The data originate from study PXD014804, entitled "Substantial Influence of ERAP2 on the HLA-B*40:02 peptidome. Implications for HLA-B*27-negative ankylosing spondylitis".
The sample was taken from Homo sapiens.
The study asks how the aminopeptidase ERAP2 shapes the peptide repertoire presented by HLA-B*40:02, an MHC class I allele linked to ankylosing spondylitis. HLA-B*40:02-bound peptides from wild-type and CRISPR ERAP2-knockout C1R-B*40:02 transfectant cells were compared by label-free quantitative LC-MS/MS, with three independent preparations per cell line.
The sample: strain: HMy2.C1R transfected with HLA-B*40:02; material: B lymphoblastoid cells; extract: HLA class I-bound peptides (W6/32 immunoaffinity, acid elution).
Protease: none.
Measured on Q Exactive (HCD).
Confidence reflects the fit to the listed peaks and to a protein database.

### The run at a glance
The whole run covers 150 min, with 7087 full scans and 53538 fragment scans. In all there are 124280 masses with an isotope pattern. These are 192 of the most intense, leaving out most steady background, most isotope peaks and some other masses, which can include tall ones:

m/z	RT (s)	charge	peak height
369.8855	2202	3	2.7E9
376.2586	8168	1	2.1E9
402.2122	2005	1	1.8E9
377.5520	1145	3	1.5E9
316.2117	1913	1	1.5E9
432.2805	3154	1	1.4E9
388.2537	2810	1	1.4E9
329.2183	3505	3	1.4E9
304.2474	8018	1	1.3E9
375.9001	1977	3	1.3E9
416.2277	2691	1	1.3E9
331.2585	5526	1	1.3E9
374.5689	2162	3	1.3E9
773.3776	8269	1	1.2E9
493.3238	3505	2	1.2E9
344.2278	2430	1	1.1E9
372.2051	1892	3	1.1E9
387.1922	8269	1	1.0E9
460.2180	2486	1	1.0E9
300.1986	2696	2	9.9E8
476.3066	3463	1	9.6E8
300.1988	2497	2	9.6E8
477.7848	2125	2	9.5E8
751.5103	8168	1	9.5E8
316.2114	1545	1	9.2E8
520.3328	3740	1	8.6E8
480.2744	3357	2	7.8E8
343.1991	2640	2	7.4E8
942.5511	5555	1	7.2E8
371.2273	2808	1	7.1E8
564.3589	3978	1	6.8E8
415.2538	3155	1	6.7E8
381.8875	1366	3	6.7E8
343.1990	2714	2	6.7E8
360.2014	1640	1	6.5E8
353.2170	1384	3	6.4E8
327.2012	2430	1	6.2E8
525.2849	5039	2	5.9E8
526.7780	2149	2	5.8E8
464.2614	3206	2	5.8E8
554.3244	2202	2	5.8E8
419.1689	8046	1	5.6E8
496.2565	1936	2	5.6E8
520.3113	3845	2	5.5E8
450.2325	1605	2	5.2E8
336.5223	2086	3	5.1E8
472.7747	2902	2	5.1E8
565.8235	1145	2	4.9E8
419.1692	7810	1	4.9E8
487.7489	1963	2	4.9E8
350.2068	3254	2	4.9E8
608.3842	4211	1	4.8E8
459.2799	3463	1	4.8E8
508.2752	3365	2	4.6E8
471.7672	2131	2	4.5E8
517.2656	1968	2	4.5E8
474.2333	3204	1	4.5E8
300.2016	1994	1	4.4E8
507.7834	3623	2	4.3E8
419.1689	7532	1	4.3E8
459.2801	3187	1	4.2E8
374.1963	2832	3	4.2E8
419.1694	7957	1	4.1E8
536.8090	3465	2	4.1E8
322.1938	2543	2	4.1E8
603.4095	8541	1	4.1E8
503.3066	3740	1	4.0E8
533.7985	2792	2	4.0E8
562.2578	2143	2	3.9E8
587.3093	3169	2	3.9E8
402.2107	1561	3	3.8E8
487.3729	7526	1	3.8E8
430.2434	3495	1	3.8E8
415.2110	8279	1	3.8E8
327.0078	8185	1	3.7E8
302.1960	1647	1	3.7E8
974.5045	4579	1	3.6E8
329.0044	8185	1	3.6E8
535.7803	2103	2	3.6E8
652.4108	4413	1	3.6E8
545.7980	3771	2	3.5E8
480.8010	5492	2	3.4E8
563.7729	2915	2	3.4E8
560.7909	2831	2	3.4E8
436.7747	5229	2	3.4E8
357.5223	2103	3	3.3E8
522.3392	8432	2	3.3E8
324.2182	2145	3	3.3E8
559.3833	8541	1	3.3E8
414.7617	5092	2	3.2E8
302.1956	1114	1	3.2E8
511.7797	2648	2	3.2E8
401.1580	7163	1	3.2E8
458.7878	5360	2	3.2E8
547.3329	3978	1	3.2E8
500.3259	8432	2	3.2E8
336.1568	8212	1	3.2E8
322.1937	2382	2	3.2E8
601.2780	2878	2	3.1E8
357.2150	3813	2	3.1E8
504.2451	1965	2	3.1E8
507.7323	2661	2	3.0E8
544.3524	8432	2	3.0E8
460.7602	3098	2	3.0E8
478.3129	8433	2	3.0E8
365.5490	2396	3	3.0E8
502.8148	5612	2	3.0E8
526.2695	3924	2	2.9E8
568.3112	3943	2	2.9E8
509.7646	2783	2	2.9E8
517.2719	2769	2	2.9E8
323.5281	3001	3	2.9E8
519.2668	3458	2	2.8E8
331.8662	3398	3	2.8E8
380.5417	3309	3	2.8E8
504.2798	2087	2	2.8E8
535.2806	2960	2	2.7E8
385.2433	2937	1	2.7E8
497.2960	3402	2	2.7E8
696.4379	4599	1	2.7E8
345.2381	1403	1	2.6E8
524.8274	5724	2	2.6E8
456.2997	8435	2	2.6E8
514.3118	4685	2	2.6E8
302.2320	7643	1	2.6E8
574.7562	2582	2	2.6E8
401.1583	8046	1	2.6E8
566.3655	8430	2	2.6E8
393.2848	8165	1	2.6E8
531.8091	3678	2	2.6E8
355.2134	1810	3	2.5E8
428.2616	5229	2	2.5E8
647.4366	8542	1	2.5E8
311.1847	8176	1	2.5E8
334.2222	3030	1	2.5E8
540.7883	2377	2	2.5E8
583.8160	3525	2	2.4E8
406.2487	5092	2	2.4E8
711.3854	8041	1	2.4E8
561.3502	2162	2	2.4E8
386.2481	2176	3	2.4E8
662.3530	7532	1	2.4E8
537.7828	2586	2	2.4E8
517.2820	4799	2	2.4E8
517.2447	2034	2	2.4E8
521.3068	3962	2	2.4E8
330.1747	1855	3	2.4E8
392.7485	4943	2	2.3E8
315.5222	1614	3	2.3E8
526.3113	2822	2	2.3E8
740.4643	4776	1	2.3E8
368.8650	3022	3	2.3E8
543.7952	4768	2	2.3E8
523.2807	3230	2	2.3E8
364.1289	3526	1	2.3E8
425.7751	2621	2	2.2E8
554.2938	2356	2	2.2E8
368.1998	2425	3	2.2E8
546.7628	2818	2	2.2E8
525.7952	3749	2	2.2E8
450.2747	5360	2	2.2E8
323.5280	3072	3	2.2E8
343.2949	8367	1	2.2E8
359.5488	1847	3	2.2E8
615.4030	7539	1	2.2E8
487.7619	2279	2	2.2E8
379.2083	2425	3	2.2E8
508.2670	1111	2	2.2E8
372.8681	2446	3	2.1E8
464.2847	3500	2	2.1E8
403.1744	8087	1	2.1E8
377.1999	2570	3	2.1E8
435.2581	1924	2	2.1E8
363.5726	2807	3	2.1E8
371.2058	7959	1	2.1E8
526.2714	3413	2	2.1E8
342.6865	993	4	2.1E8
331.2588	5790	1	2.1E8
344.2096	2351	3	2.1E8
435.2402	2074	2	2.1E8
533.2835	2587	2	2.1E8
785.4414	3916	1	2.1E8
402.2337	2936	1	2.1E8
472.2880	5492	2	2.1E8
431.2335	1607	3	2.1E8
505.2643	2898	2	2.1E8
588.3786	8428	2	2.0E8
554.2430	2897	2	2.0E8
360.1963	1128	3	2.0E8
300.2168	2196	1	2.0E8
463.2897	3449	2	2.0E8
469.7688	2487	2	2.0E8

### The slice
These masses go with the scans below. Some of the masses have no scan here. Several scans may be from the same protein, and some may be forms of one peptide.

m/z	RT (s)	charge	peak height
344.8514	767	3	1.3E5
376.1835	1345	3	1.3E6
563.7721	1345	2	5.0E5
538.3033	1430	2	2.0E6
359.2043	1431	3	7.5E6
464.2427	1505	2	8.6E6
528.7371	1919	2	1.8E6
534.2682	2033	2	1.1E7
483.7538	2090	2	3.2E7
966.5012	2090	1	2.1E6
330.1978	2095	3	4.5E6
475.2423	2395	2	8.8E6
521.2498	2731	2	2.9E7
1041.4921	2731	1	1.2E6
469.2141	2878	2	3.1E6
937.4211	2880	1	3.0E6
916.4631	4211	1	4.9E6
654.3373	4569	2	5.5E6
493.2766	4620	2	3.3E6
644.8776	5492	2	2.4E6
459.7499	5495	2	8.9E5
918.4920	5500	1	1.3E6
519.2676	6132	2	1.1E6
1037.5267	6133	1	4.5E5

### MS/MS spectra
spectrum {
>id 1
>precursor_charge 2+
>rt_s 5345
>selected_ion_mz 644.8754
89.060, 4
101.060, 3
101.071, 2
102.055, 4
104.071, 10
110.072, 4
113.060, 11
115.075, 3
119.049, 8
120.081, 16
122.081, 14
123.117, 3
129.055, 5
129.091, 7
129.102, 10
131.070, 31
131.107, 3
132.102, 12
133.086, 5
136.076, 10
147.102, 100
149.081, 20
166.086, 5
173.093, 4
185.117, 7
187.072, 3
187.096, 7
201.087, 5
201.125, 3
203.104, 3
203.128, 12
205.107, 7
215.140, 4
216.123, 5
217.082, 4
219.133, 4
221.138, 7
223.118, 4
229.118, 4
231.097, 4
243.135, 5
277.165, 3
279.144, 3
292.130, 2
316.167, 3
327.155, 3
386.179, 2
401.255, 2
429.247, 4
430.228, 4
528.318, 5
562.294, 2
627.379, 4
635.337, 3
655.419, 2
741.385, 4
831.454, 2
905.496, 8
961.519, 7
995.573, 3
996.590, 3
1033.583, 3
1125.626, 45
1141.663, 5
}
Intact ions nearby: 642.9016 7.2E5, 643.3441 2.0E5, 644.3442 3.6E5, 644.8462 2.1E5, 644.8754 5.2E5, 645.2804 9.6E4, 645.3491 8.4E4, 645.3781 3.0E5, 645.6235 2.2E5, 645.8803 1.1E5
Candidate sequences: not identified

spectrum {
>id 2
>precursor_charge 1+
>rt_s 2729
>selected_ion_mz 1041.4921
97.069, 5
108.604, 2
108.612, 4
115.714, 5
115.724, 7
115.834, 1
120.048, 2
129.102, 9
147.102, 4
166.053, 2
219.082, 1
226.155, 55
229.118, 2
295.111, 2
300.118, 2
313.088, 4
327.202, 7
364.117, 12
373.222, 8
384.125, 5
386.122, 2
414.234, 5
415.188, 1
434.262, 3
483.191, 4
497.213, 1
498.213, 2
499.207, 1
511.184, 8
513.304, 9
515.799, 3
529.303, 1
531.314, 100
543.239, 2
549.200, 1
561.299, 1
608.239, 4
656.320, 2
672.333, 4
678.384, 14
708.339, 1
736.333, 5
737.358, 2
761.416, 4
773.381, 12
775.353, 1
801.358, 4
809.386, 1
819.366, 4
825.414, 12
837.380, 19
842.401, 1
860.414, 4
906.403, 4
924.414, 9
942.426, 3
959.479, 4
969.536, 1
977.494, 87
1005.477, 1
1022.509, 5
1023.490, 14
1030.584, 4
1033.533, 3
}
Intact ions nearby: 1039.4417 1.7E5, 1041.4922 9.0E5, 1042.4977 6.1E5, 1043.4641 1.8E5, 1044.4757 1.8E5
Candidate sequences: {"SEM(+15.99)FPKTSV": 0.99}
Source protein: Zinc finger protein 217 (ZNF217, O75362)
What each peak is: 226.16 [internal PK], 295.11 [internal M(+15.99)F], 300.12 [b3-CH4SO+], 327.20 [internal PKT], 364.12 [b3+], 373.22 [internal FPK], 414.23 [internal PKTS], 434.26 [y4+], 483.19 [a4+], 511.18 [b4+], 513.30 [y5-H2O+], 531.31 [y5+], 608.24 [b5+], 672.33 [b6-CH4SO+], 678.38 [y6+], 708.34 [a6+], 736.33 [b6+], 761.42 [y7-CH4SO+], 773.38 [b7-CH4SO+], 809.39 [a7+], 819.37 [b7-H2O+], 825.41 [y7+], 837.38 [b7+], 860.41 [b8-CH4SO+], 906.40 [b8-H2O+], 924.41 [b8+], 977.49 [parent-CH4SO+], 1023.49 [parent-H2O+]

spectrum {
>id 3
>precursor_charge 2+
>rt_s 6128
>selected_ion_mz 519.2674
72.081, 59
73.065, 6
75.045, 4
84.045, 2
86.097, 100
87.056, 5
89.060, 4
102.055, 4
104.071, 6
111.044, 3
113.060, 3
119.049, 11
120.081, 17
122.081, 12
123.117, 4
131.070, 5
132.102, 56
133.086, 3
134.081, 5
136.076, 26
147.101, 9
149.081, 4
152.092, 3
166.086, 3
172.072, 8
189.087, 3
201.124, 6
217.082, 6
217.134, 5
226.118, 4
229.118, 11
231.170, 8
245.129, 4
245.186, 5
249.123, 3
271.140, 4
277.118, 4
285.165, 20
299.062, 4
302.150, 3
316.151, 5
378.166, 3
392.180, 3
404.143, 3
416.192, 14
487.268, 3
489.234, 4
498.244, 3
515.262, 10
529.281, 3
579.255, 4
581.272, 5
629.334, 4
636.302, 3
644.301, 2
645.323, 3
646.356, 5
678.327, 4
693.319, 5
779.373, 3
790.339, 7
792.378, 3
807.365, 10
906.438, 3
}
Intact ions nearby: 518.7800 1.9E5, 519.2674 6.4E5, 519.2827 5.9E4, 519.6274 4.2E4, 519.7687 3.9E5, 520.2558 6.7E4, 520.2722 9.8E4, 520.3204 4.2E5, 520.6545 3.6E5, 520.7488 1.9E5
Candidate sequences: {"LDYPFGNVL": 0.95}
Source protein: N-acylethanolamine-hydrolyzing acid amidase (NAAA, Q02083)
What each peak is: 72.08 [imm. V], 86.10 [imm. L/I], 87.06 [imm. N], 120.08 [imm. F], 132.10 [y1+], 136.08 [imm. Y], 172.07 [internal GN], 201.12 [a2+], 217.13 [internal PF-CO], 229.12 [b2+], 231.17 [y2+], 245.13 [internal PF], 271.14 [internal GNV], 302.15 [internal PFG], 392.18 [b3+], 416.19 [internal PFGN], 489.23 [b4+], 515.26 [internal PFGNV], 629.33 [y6-NH3+], 636.30 [b5+], 646.36 [y6+], 693.32 [b6+], 779.37 [a7+], 790.34 [b7-NH3+], 807.37 [b7+], 906.44 [b8+]

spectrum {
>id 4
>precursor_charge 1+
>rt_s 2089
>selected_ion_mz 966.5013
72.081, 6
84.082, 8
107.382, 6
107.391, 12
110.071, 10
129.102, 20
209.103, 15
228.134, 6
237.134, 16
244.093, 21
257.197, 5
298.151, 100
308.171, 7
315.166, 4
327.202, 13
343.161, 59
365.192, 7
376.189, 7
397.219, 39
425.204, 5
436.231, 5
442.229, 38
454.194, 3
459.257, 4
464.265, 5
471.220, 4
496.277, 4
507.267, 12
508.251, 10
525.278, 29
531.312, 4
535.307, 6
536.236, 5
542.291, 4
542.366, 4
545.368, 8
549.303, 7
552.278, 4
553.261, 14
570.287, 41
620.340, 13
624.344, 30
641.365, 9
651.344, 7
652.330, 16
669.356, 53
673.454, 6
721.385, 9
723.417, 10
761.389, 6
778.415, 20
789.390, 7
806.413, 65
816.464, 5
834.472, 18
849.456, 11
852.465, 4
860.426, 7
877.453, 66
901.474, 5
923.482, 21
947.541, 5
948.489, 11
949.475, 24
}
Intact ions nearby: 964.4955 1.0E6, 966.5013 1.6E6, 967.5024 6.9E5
Candidate sequences: {"NEVVQVHAA": 0.99}
Source protein: Zinc finger protein 217 (ZNF217, O75362)
What each peak is: 72.08 [imm. V], 110.07 [imm. H], 209.10 [internal HA], 228.13 [internal VQ], 237.13 [internal VH], 244.09 [b2+], 298.15 [y3+], 308.17 [internal VHA], 315.17 [a3+], 327.20 [internal VVQ], 343.16 [b3+], 365.19 [internal QVH], 397.22 [y4+], 425.20 [b4-NH3+], 436.23 [internal QVHA], 442.23 [b4+], 464.27 [internal VQVH], 508.25 [y5-NH3+], 525.28 [y5+], 542.29 [a5+], 552.28 [b5-H2O+], 553.26 [b5-NH3+], 570.29 [b5+], 624.34 [y6+], 641.37 [a6+], 651.34 [b6-H2O+], 652.33 [b6-NH3+], 669.36 [b6+], 723.42 [y7+], 778.42 [a7+], 789.39 [b7-NH3+], 806.41 [b7+], 849.46 [a8+], 852.47 [y8+], 860.43 [b8-NH3+], 877.45 [b8+], 948.49 [parent-H2O+], 949.48 [parent-NH3+]

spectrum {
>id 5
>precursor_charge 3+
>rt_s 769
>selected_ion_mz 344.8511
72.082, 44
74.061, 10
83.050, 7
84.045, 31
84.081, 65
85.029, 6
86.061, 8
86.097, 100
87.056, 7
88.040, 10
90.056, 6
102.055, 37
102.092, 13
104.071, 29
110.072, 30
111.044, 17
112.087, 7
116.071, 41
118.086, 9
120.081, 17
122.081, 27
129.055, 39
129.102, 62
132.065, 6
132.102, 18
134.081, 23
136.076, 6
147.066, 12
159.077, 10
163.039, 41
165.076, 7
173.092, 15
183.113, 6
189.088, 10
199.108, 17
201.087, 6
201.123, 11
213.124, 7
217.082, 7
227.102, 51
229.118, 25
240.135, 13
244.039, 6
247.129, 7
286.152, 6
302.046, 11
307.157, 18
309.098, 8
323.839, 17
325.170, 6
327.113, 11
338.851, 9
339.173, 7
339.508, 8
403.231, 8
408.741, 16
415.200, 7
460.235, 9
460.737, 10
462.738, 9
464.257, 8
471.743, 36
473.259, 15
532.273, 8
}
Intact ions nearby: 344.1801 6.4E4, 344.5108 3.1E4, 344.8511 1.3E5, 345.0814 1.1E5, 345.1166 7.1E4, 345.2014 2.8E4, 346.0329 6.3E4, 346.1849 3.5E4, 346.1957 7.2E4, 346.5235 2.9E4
Candidate sequences: {"SERKEDRL": 0.90}
Source protein: Phospholipid-transporting ATPase IG (ATP11C, Q8NB49)
What each peak is: 84.05 [imm. E-H2O], 84.08 [imm. K-NH3], 86.10 [imm. L/I], 88.04 [imm. D], 102.06 [imm. E], 112.09 [imm. R-NH3], 132.10 [y1+], 189.09 [a2+], 217.08 [b2+], 338.85 [parent-H2O+++], 403.23 [y3+], 408.74 [y6++], 464.26 [y7-H2O++], 473.26 [y7++], 532.27 [y4+]

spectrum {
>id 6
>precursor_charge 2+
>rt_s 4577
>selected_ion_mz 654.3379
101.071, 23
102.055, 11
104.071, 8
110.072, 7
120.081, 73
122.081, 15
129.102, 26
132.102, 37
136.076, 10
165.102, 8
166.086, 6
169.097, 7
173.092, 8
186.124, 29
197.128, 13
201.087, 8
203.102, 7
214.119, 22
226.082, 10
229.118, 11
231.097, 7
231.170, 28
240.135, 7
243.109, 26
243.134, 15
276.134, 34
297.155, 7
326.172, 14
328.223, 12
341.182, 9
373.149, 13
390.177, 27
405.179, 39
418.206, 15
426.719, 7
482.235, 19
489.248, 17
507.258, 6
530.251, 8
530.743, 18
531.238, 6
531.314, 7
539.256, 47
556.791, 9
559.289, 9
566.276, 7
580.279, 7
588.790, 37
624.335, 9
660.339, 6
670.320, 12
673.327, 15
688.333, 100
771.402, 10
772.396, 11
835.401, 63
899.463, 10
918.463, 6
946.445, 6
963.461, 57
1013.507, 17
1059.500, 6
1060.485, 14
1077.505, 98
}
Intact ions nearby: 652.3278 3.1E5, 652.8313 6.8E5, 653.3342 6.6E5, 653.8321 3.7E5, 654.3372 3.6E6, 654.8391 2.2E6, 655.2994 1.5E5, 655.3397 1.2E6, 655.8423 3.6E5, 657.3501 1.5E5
Candidate sequences: {"KEM(+15.99)PSVFQNVL": 0.99}
Source protein: Zinc finger protein 217 (ZNF217, O75362)
What each peak is: 101.07 [imm. Q], 102.06 [imm. E], 120.08 [imm. F], 132.10 [y1+], 186.12 [internal NV-CO], 214.12 [internal NV], 231.17 [y2+], 240.14 [b2-H2O+], 243.11 [internal QN], 276.13 [internal FQ], 341.18 [b3-CH4SO+], 390.18 [internal FQN], 405.18 [b3+], 418.21 [b7++], 482.24 [b8++], 489.25 [internal VFQN], 530.25 [b9-H2O++], 530.74 [b9-NH3++], 539.26 [b9++], 559.29 [internal PSVFQ], 580.28 [b10-NH3++], 588.79 [b10++], 624.34 [b6-CH4SO+], 660.34 [a6+], 670.32 [b6-H2O+], 673.33 [internal PSVFQN], 688.33 [b6+], 771.40 [b7-CH4SO+], 835.40 [b7+], 899.46 [b8-CH4SO+], 963.46 [b8+], 1013.51 [b9-CH4SO+], 1059.50 [b9-H2O+], 1060.49 [b9-NH3+], 1077.51 [b9+]

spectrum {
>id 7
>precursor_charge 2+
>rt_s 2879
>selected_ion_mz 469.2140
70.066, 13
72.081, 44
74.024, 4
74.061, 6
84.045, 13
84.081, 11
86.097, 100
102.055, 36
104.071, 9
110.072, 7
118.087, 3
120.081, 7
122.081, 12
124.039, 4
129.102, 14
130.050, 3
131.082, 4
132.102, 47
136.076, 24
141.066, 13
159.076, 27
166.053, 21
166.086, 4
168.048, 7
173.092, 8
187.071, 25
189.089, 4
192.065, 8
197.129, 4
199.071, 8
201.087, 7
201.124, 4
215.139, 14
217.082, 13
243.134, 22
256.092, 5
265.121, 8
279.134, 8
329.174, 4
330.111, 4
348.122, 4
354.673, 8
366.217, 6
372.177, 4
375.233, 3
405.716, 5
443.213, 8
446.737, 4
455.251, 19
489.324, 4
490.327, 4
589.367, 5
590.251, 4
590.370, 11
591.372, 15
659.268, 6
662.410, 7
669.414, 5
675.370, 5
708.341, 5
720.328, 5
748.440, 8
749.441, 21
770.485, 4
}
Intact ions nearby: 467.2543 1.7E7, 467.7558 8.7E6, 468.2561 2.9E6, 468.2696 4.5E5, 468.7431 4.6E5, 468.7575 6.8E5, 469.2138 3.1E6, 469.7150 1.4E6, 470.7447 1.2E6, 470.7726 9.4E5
Candidate sequences: {"LEEAM(+15.99)SEL": 0.98}
Source protein: Tetratricopeptide repeat protein 7A (TTC7A, Q9ULT0)
What each peak is: 84.05 [imm. E-H2O], 86.10 [imm. L/I], 102.06 [imm. E], 132.10 [y1+], 215.14 [a2+], 243.13 [b2+], 330.11 [internal EAM(+15.99)-H2O], 348.12 [internal EAM(+15.99)], 372.18 [b3+], 443.21 [b4+], 590.25 [b5+], 659.27 [b6-H2O+]

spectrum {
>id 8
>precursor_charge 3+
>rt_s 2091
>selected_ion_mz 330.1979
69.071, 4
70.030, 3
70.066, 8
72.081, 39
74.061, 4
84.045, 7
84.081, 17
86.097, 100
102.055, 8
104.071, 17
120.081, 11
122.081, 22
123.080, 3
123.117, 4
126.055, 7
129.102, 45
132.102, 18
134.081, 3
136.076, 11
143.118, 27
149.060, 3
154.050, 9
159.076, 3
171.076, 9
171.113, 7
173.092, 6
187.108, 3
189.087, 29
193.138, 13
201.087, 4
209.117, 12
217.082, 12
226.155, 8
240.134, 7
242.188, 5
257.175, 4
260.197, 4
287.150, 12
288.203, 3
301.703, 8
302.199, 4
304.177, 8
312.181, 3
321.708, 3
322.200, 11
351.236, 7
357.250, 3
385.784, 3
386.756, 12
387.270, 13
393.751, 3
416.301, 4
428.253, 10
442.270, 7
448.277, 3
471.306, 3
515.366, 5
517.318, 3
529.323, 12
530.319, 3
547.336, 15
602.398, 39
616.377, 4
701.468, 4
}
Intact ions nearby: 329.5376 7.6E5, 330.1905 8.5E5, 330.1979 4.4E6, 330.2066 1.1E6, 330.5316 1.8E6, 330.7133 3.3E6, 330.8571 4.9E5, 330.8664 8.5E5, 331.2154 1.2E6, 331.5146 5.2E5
Candidate sequences: {"SEAVSVRKL": 0.99}
Source protein: cAMP-dependent protein kinase inhibitor gamma (PKIG, Q9Y2B9)
What each peak is: 72.08 [imm. V], 84.05 [imm. E-H2O], 84.08 [imm. K-NH3], 86.10 [imm. L/I], 102.06 [imm. E], 132.10 [y1+], 143.12 [internal AV-CO], 171.11 [internal AV], 173.09 [internal EA-CO], 187.11 [internal VS], 189.09 [a2+], 201.09 [internal EA], 217.08 [b2+], 242.19 [y2-H2O+], 260.20 [y2+], 301.70 [y5++], 351.24 [y6++], 386.76 [y7++], 416.30 [y3+], 442.27 [y8-H2O++], 471.31 [internal SVRK], 515.37 [y4+], 602.40 [y5+], 701.47 [y6+]

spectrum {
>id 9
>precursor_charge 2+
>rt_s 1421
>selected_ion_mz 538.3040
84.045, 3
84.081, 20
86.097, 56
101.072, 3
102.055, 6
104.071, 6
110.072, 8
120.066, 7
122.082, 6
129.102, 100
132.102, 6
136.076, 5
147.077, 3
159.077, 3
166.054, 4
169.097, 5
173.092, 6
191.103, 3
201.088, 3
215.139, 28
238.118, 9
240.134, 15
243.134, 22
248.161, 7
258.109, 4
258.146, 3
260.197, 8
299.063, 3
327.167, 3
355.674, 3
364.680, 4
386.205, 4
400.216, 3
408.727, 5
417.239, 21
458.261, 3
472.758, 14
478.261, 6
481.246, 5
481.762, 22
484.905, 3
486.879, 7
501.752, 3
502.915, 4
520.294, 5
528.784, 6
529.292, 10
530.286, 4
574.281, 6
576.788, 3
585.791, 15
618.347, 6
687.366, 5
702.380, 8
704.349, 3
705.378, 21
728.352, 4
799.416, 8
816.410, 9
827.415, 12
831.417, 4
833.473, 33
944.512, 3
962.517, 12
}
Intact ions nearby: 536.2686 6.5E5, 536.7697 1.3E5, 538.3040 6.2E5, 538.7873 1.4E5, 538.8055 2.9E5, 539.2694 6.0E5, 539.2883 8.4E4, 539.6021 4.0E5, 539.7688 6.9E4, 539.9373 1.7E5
Candidate sequences: {"IEKSTQEKL": 0.99}
Source protein: Serine/threonine-protein kinase tousled-like 1 (TLK1, Q9UKI8)
What each peak is: 84.05 [imm. E-H2O], 84.08 [imm. K-NH3], 86.10 [imm. L/I], 101.07 [imm. Q], 102.06 [imm. E], 132.10 [y1+], 215.14 [a2+], 240.13 [internal EK-H2O], 243.13 [b2+], 258.11 [internal QE], 258.15 [internal EK], 260.20 [y2+], 386.21 [internal QEK], 408.73 [y7-NH3++], 417.24 [y7++], 458.26 [b4+], 472.76 [b8++], 481.76 [y8++], 618.35 [y5+], 687.37 [b6+], 705.38 [y6+], 816.41 [b7+], 833.47 [y7+], 944.51 [b8+], 962.52 [y8+]

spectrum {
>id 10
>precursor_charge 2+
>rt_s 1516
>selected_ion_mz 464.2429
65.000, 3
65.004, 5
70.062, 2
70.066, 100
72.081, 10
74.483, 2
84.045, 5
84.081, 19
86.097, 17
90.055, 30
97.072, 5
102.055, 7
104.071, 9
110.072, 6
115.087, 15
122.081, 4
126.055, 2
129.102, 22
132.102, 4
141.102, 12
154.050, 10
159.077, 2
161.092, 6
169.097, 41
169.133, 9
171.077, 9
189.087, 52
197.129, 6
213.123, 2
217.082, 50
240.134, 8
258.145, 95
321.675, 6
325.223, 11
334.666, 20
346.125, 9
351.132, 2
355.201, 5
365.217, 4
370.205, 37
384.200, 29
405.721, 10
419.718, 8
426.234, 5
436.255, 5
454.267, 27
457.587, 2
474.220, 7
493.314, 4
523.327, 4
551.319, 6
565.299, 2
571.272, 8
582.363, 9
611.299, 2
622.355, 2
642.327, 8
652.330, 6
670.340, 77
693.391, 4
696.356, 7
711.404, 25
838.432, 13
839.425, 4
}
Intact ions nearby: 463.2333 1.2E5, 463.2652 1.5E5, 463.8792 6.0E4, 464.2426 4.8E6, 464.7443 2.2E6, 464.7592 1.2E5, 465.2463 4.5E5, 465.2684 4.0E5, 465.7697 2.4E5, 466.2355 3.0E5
Candidate sequences: {"SEEKPVPAA": 0.99}
Source protein: Jupiter microtubule associated homolog 1 (JPT1, Q9UK76)
What each peak is: 70.07 [imm. P], 72.08 [imm. V], 84.05 [imm. E-H2O], 84.08 [imm. K-NH3], 90.06 [y1+], 102.06 [imm. E], 141.10 [internal PA-CO], 161.09 [y2+], 169.10 [internal PA], 169.13 [internal PV-CO], 189.09 [a2+], 197.13 [internal PV], 217.08 [b2+], 240.13 [y3-H2O+], 258.15 [y3+], 325.22 [internal KPV], 346.13 [b3+], 365.22 [internal PVPA], 384.20 [b7++], 419.72 [b8++], 454.27 [y5+], 474.22 [b4+], 571.27 [b5+], 582.36 [y6+], 652.33 [b6-H2O+], 670.34 [b6+], 693.39 [y7-H2O+], 711.40 [y7+], 838.43 [b8+]

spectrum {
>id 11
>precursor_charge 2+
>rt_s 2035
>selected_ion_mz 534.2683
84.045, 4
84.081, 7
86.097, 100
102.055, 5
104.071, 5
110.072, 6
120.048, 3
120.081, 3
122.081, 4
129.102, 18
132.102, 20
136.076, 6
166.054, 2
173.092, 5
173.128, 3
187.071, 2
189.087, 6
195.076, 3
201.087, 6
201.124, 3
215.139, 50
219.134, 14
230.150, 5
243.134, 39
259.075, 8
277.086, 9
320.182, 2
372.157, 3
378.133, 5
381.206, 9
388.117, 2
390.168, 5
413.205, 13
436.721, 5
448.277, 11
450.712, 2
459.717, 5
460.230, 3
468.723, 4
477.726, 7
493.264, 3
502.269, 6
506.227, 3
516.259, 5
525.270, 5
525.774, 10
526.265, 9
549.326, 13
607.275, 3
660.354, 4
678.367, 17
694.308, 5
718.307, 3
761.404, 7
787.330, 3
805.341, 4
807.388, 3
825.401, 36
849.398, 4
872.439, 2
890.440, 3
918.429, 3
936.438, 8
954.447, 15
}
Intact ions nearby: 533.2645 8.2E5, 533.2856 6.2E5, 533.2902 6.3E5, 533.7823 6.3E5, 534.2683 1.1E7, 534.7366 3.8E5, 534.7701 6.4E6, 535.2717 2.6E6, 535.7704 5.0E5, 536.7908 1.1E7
Candidate sequences: {"IEM(+15.99)ETKTSI": 0.99}
Source protein: Activating signal cointegrator 1 complex subunit 1 (ASCC1, Q8N9N2)
What each peak is: 84.05 [imm. E-H2O], 84.08 [imm. K-NH3], 86.10 [imm. L/I], 102.06 [imm. E], 132.10 [y1+], 189.09 [internal TS], 201.12 [y2-H2O+], 215.14 [a2+], 219.13 [y2+], 230.15 [internal TK], 243.13 [b2+], 259.08 [internal EM(+15.99)-H2O], 277.09 [internal EM(+15.99)], 320.18 [y3+], 372.16 [b3-H2O+], 378.13 [internal M(+15.99)ET], 381.21 [y7-CH4SO++], 390.17 [b3+], 413.21 [y7++], 448.28 [y4+], 459.72 [b8-H2O++], 468.72 [b8++], 477.73 [y8++], 502.27 [parent-CH4SO++], 506.23 [internal M(+15.99)ETK], 525.27 [parent-H2O++], 549.33 [y5+], 660.35 [y6-H2O+], 678.37 [y6+], 761.40 [y7-CH4SO+], 807.39 [y7-H2O+], 825.40 [y7+], 849.40 [b7+], 872.44 [b8-CH4SO+], 918.43 [b8-H2O+], 936.44 [b8+], 954.45 [y8+]

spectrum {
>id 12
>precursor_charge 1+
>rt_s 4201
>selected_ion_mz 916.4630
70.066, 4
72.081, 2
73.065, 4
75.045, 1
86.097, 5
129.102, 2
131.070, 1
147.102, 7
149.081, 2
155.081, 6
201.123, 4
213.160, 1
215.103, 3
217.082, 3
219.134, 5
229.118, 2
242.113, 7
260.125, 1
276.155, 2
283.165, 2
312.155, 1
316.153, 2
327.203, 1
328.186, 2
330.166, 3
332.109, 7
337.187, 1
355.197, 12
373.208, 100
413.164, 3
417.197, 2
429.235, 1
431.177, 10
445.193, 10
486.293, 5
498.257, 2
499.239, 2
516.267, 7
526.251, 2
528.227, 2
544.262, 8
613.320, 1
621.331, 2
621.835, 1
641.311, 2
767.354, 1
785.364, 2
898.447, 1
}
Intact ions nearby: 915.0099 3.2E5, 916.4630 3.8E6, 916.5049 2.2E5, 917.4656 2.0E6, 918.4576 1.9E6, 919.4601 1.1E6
Candidate sequences: {"VDTDLPGSL": 0.99}
Source protein: Jupiter microtubule associated homolog 1 (JPT1, Q9UK76)
What each peak is: 70.07 [imm. P], 72.08 [imm. V], 86.10 [imm. L/I], 155.08 [internal PG], 201.12 [y2-H2O+], 215.10 [b2+], 217.08 [internal DT], 219.13 [y2+], 229.12 [internal DL], 242.11 [internal PGS], 276.16 [y3+], 312.16 [internal TDL-H2O], 316.15 [b3+], 330.17 [internal TDL], 332.11 [internal DTD], 355.20 [y4-H2O+], 373.21 [y4+], 413.16 [b4-H2O+], 431.18 [b4+], 445.19 [internal DTDL], 486.29 [y5+], 516.27 [a5+], 526.25 [b5-H2O+], 544.26 [b5+], 613.32 [a6+], 641.31 [b6+], 767.35 [b8-H2O+], 785.36 [b8+], 898.45 [parent-H2O+]

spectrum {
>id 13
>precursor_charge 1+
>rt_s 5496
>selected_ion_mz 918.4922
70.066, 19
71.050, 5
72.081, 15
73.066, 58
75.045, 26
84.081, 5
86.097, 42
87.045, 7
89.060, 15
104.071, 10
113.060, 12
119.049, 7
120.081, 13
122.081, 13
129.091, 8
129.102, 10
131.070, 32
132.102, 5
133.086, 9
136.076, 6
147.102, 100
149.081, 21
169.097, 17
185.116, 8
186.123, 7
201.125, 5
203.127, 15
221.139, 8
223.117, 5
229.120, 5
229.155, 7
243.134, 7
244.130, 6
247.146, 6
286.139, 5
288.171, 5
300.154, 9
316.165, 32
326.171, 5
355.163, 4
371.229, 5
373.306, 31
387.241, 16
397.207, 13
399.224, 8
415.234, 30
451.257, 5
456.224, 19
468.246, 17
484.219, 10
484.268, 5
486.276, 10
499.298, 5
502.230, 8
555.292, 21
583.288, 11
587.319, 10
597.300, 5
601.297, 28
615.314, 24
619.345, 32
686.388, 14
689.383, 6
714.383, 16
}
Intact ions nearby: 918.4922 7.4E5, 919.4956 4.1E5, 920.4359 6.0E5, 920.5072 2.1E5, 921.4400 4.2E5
Candidate sequences: {"ADLPAFVSV": 0.99}
Source protein: Asparagine synthetase domain-containing protein 1 (ASNSD1, Q9NWL6)
What each peak is: 70.07 [imm. P], 72.08 [imm. V], 86.10 [imm. L/I], 120.08 [imm. F], 300.15 [b3+], 316.17 [internal PAF], 326.17 [internal DLP], 397.21 [b4+], 415.23 [internal PAFV], 451.26 [y4+], 468.25 [b5+], 587.32 [a6+], 597.30 [b6-H2O+], 615.31 [b6+], 619.35 [y6+], 686.39 [a7+], 714.38 [b7+]

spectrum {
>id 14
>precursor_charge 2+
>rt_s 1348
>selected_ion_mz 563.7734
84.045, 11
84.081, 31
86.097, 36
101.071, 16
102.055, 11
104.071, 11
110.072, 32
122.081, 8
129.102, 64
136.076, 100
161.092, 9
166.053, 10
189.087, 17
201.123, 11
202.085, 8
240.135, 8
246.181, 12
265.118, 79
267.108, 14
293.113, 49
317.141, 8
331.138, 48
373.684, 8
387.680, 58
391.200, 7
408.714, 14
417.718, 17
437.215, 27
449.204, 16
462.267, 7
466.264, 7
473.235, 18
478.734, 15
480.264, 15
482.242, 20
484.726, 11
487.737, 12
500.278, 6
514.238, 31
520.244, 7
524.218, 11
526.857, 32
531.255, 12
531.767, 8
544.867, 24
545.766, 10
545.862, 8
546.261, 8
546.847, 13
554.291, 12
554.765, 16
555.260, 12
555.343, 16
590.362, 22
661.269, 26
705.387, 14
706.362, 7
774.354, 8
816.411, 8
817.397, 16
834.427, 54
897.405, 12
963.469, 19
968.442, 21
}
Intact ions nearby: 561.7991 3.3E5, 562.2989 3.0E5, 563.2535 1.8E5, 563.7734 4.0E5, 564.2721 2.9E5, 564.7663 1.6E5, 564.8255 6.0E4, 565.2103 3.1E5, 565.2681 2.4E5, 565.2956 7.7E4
Candidate sequences: {"YEEDKRTSV": 0.95}
Source protein: Helicase ARIP4 (RAD54L2, Q9Y4B4)
What each peak is: 84.05 [imm. E-H2O], 84.08 [imm. K-NH3], 102.06 [imm. E], 136.08 [imm. Y], 265.12 [a2+], 293.11 [b2+], 408.71 [y7-H2O++], 417.72 [y7++], 462.27 [y4+], 473.24 [y8-H2O++], 482.24 [y8++], 554.77 [parent-H2O++], 555.26 [parent-NH3++], 590.36 [y5+], 705.39 [y6+], 816.41 [y7-H2O+], 817.40 [y7-NH3+], 834.43 [y7+], 963.47 [y8+]

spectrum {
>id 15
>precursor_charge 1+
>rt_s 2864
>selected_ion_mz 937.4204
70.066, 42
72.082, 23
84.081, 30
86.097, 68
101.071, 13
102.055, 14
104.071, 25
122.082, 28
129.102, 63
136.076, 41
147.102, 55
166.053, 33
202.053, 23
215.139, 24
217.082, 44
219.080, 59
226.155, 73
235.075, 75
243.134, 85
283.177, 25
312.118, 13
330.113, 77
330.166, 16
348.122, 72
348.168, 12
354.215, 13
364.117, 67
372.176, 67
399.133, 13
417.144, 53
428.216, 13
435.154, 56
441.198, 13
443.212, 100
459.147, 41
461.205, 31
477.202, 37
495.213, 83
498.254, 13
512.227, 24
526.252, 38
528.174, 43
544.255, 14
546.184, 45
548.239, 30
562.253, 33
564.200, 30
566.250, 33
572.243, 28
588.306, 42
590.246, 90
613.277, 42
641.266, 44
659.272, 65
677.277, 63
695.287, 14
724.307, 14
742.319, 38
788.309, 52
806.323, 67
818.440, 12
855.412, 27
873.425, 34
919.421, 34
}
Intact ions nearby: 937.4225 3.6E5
Same neutral mass as scan 7, at another charge and at about the same time. Shared peaks include scan 7's b2+, b3+, b4+ and b5+.
Candidate sequences: {"LEEAM(+15.99)SEL": 0.99}
Source protein: Tetratricopeptide repeat protein 7A (TTC7A, Q9ULT0)
What each peak is: 86.10 [imm. L/I], 102.06 [imm. E], 215.14 [a2+], 243.13 [b2+], 330.11 [internal EAM(+15.99)-H2O], 330.17 [y3-H2O+], 348.12 [internal EAM(+15.99)], 364.12 [internal M(+15.99)SE], 372.18 [b3+], 435.15 [internal EAM(+15.99)S], 443.21 [b4+], 477.20 [y4-H2O+], 495.21 [y4+], 526.25 [b5-CH4SO+], 548.24 [y5-H2O+], 562.25 [a5+], 566.25 [y5+], 572.24 [b5-H2O+], 590.25 [b5+], 659.27 [b6-H2O+], 677.28 [b6+], 695.29 [y6+], 788.31 [b7-H2O+], 806.32 [b7+], 873.43 [parent-CH4SO+], 919.42 [parent-H2O+]

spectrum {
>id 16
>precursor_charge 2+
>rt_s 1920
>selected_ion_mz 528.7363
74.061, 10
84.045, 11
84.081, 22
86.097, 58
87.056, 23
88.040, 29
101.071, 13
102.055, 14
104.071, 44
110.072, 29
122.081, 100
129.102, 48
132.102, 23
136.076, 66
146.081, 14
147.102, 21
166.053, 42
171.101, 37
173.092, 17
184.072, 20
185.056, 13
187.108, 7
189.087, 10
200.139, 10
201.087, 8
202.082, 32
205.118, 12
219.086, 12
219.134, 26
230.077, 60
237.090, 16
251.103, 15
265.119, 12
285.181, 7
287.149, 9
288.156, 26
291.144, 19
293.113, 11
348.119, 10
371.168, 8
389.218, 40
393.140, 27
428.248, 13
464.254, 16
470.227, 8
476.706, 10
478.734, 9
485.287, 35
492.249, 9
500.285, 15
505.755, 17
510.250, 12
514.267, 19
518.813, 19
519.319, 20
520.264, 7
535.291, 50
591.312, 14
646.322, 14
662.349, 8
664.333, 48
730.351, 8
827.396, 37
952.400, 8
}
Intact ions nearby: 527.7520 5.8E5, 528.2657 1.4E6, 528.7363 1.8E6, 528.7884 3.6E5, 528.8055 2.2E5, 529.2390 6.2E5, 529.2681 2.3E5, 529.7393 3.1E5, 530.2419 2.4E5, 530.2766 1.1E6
Candidate sequences: {"NDYEAKVAM(+15.99)": 0.99}
Source protein: Centrosomal protein POC5 (POC5, Q8NA72)
What each peak is: 84.05 [imm. E-H2O], 84.08 [imm. K-NH3], 87.06 [a1+], 88.04 [imm. D], 102.06 [imm. E], 136.08 [imm. Y], 166.05 [y1+], 173.09 [y2-CH4SO+], 202.08 [a2+], 230.08 [b2+], 237.09 [y2+], 393.14 [b3+], 428.25 [internal EAKV], 464.25 [y4+], 535.29 [y5+], 646.32 [y6-H2O+], 664.33 [y6+], 827.40 [y7+]

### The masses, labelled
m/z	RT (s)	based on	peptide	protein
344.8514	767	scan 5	SERKEDRL	ATP11C
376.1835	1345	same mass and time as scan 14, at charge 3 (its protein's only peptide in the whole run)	YEEDKRTSV	RAD54L2 (rests on one peptide)
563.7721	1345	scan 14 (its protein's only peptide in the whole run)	YEEDKRTSV	RAD54L2 (rests on one peptide)
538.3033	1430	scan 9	IEKSTQEKL	TLK1
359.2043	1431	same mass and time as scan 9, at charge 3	IEKSTQEKL	TLK1
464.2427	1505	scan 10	SEEKPVPAA	JPT1
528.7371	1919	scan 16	NDYEAKVAM(+15.99)	POC5
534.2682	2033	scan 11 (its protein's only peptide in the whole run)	IEM(+15.99)ETKTSI	ASCC1 (rests on one peptide)
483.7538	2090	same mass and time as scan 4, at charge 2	NEVVQVHAA	ZNF217
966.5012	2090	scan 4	NEVVQVHAA	ZNF217
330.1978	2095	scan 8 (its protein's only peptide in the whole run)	SEAVSVRKL	PKIG (rests on one peptide)
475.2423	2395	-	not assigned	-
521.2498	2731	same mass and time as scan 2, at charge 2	SEM(+15.99)FPKTSV	ZNF217
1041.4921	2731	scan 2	SEM(+15.99)FPKTSV	ZNF217
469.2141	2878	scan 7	LEEAM(+15.99)SEL	TTC7A
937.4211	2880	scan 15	LEEAM(+15.99)SEL	TTC7A
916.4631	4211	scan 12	VDTDLPGSL	JPT1
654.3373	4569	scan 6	KEM(+15.99)PSVFQNVL	ZNF217
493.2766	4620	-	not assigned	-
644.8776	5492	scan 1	not assigned	-
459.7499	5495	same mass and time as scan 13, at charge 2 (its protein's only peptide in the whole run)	ADLPAFVSV	ASNSD1 (rests on one peptide)
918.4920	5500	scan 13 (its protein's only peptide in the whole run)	ADLPAFVSV	ASNSD1 (rests on one peptide)
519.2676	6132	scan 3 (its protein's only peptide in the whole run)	LDYPFGNVL	NAAA (rests on one peptide)
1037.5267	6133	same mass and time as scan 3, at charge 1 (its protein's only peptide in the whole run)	LDYPFGNVL	NAAA (rests on one peptide)

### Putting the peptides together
- Scans 2, 4 and 6: 3 peptides of Zinc finger protein 217 (ZNF217, O75362). These scans cover residues 200-208, 577-587 and 839-847 of its 1048 residues.
- Scans 10 and 12: 2 peptides of Jupiter microtubule associated homolog 1 (JPT1, Q9UK76). These scans cover residues 108-116 and 119-127 of its 154 residues.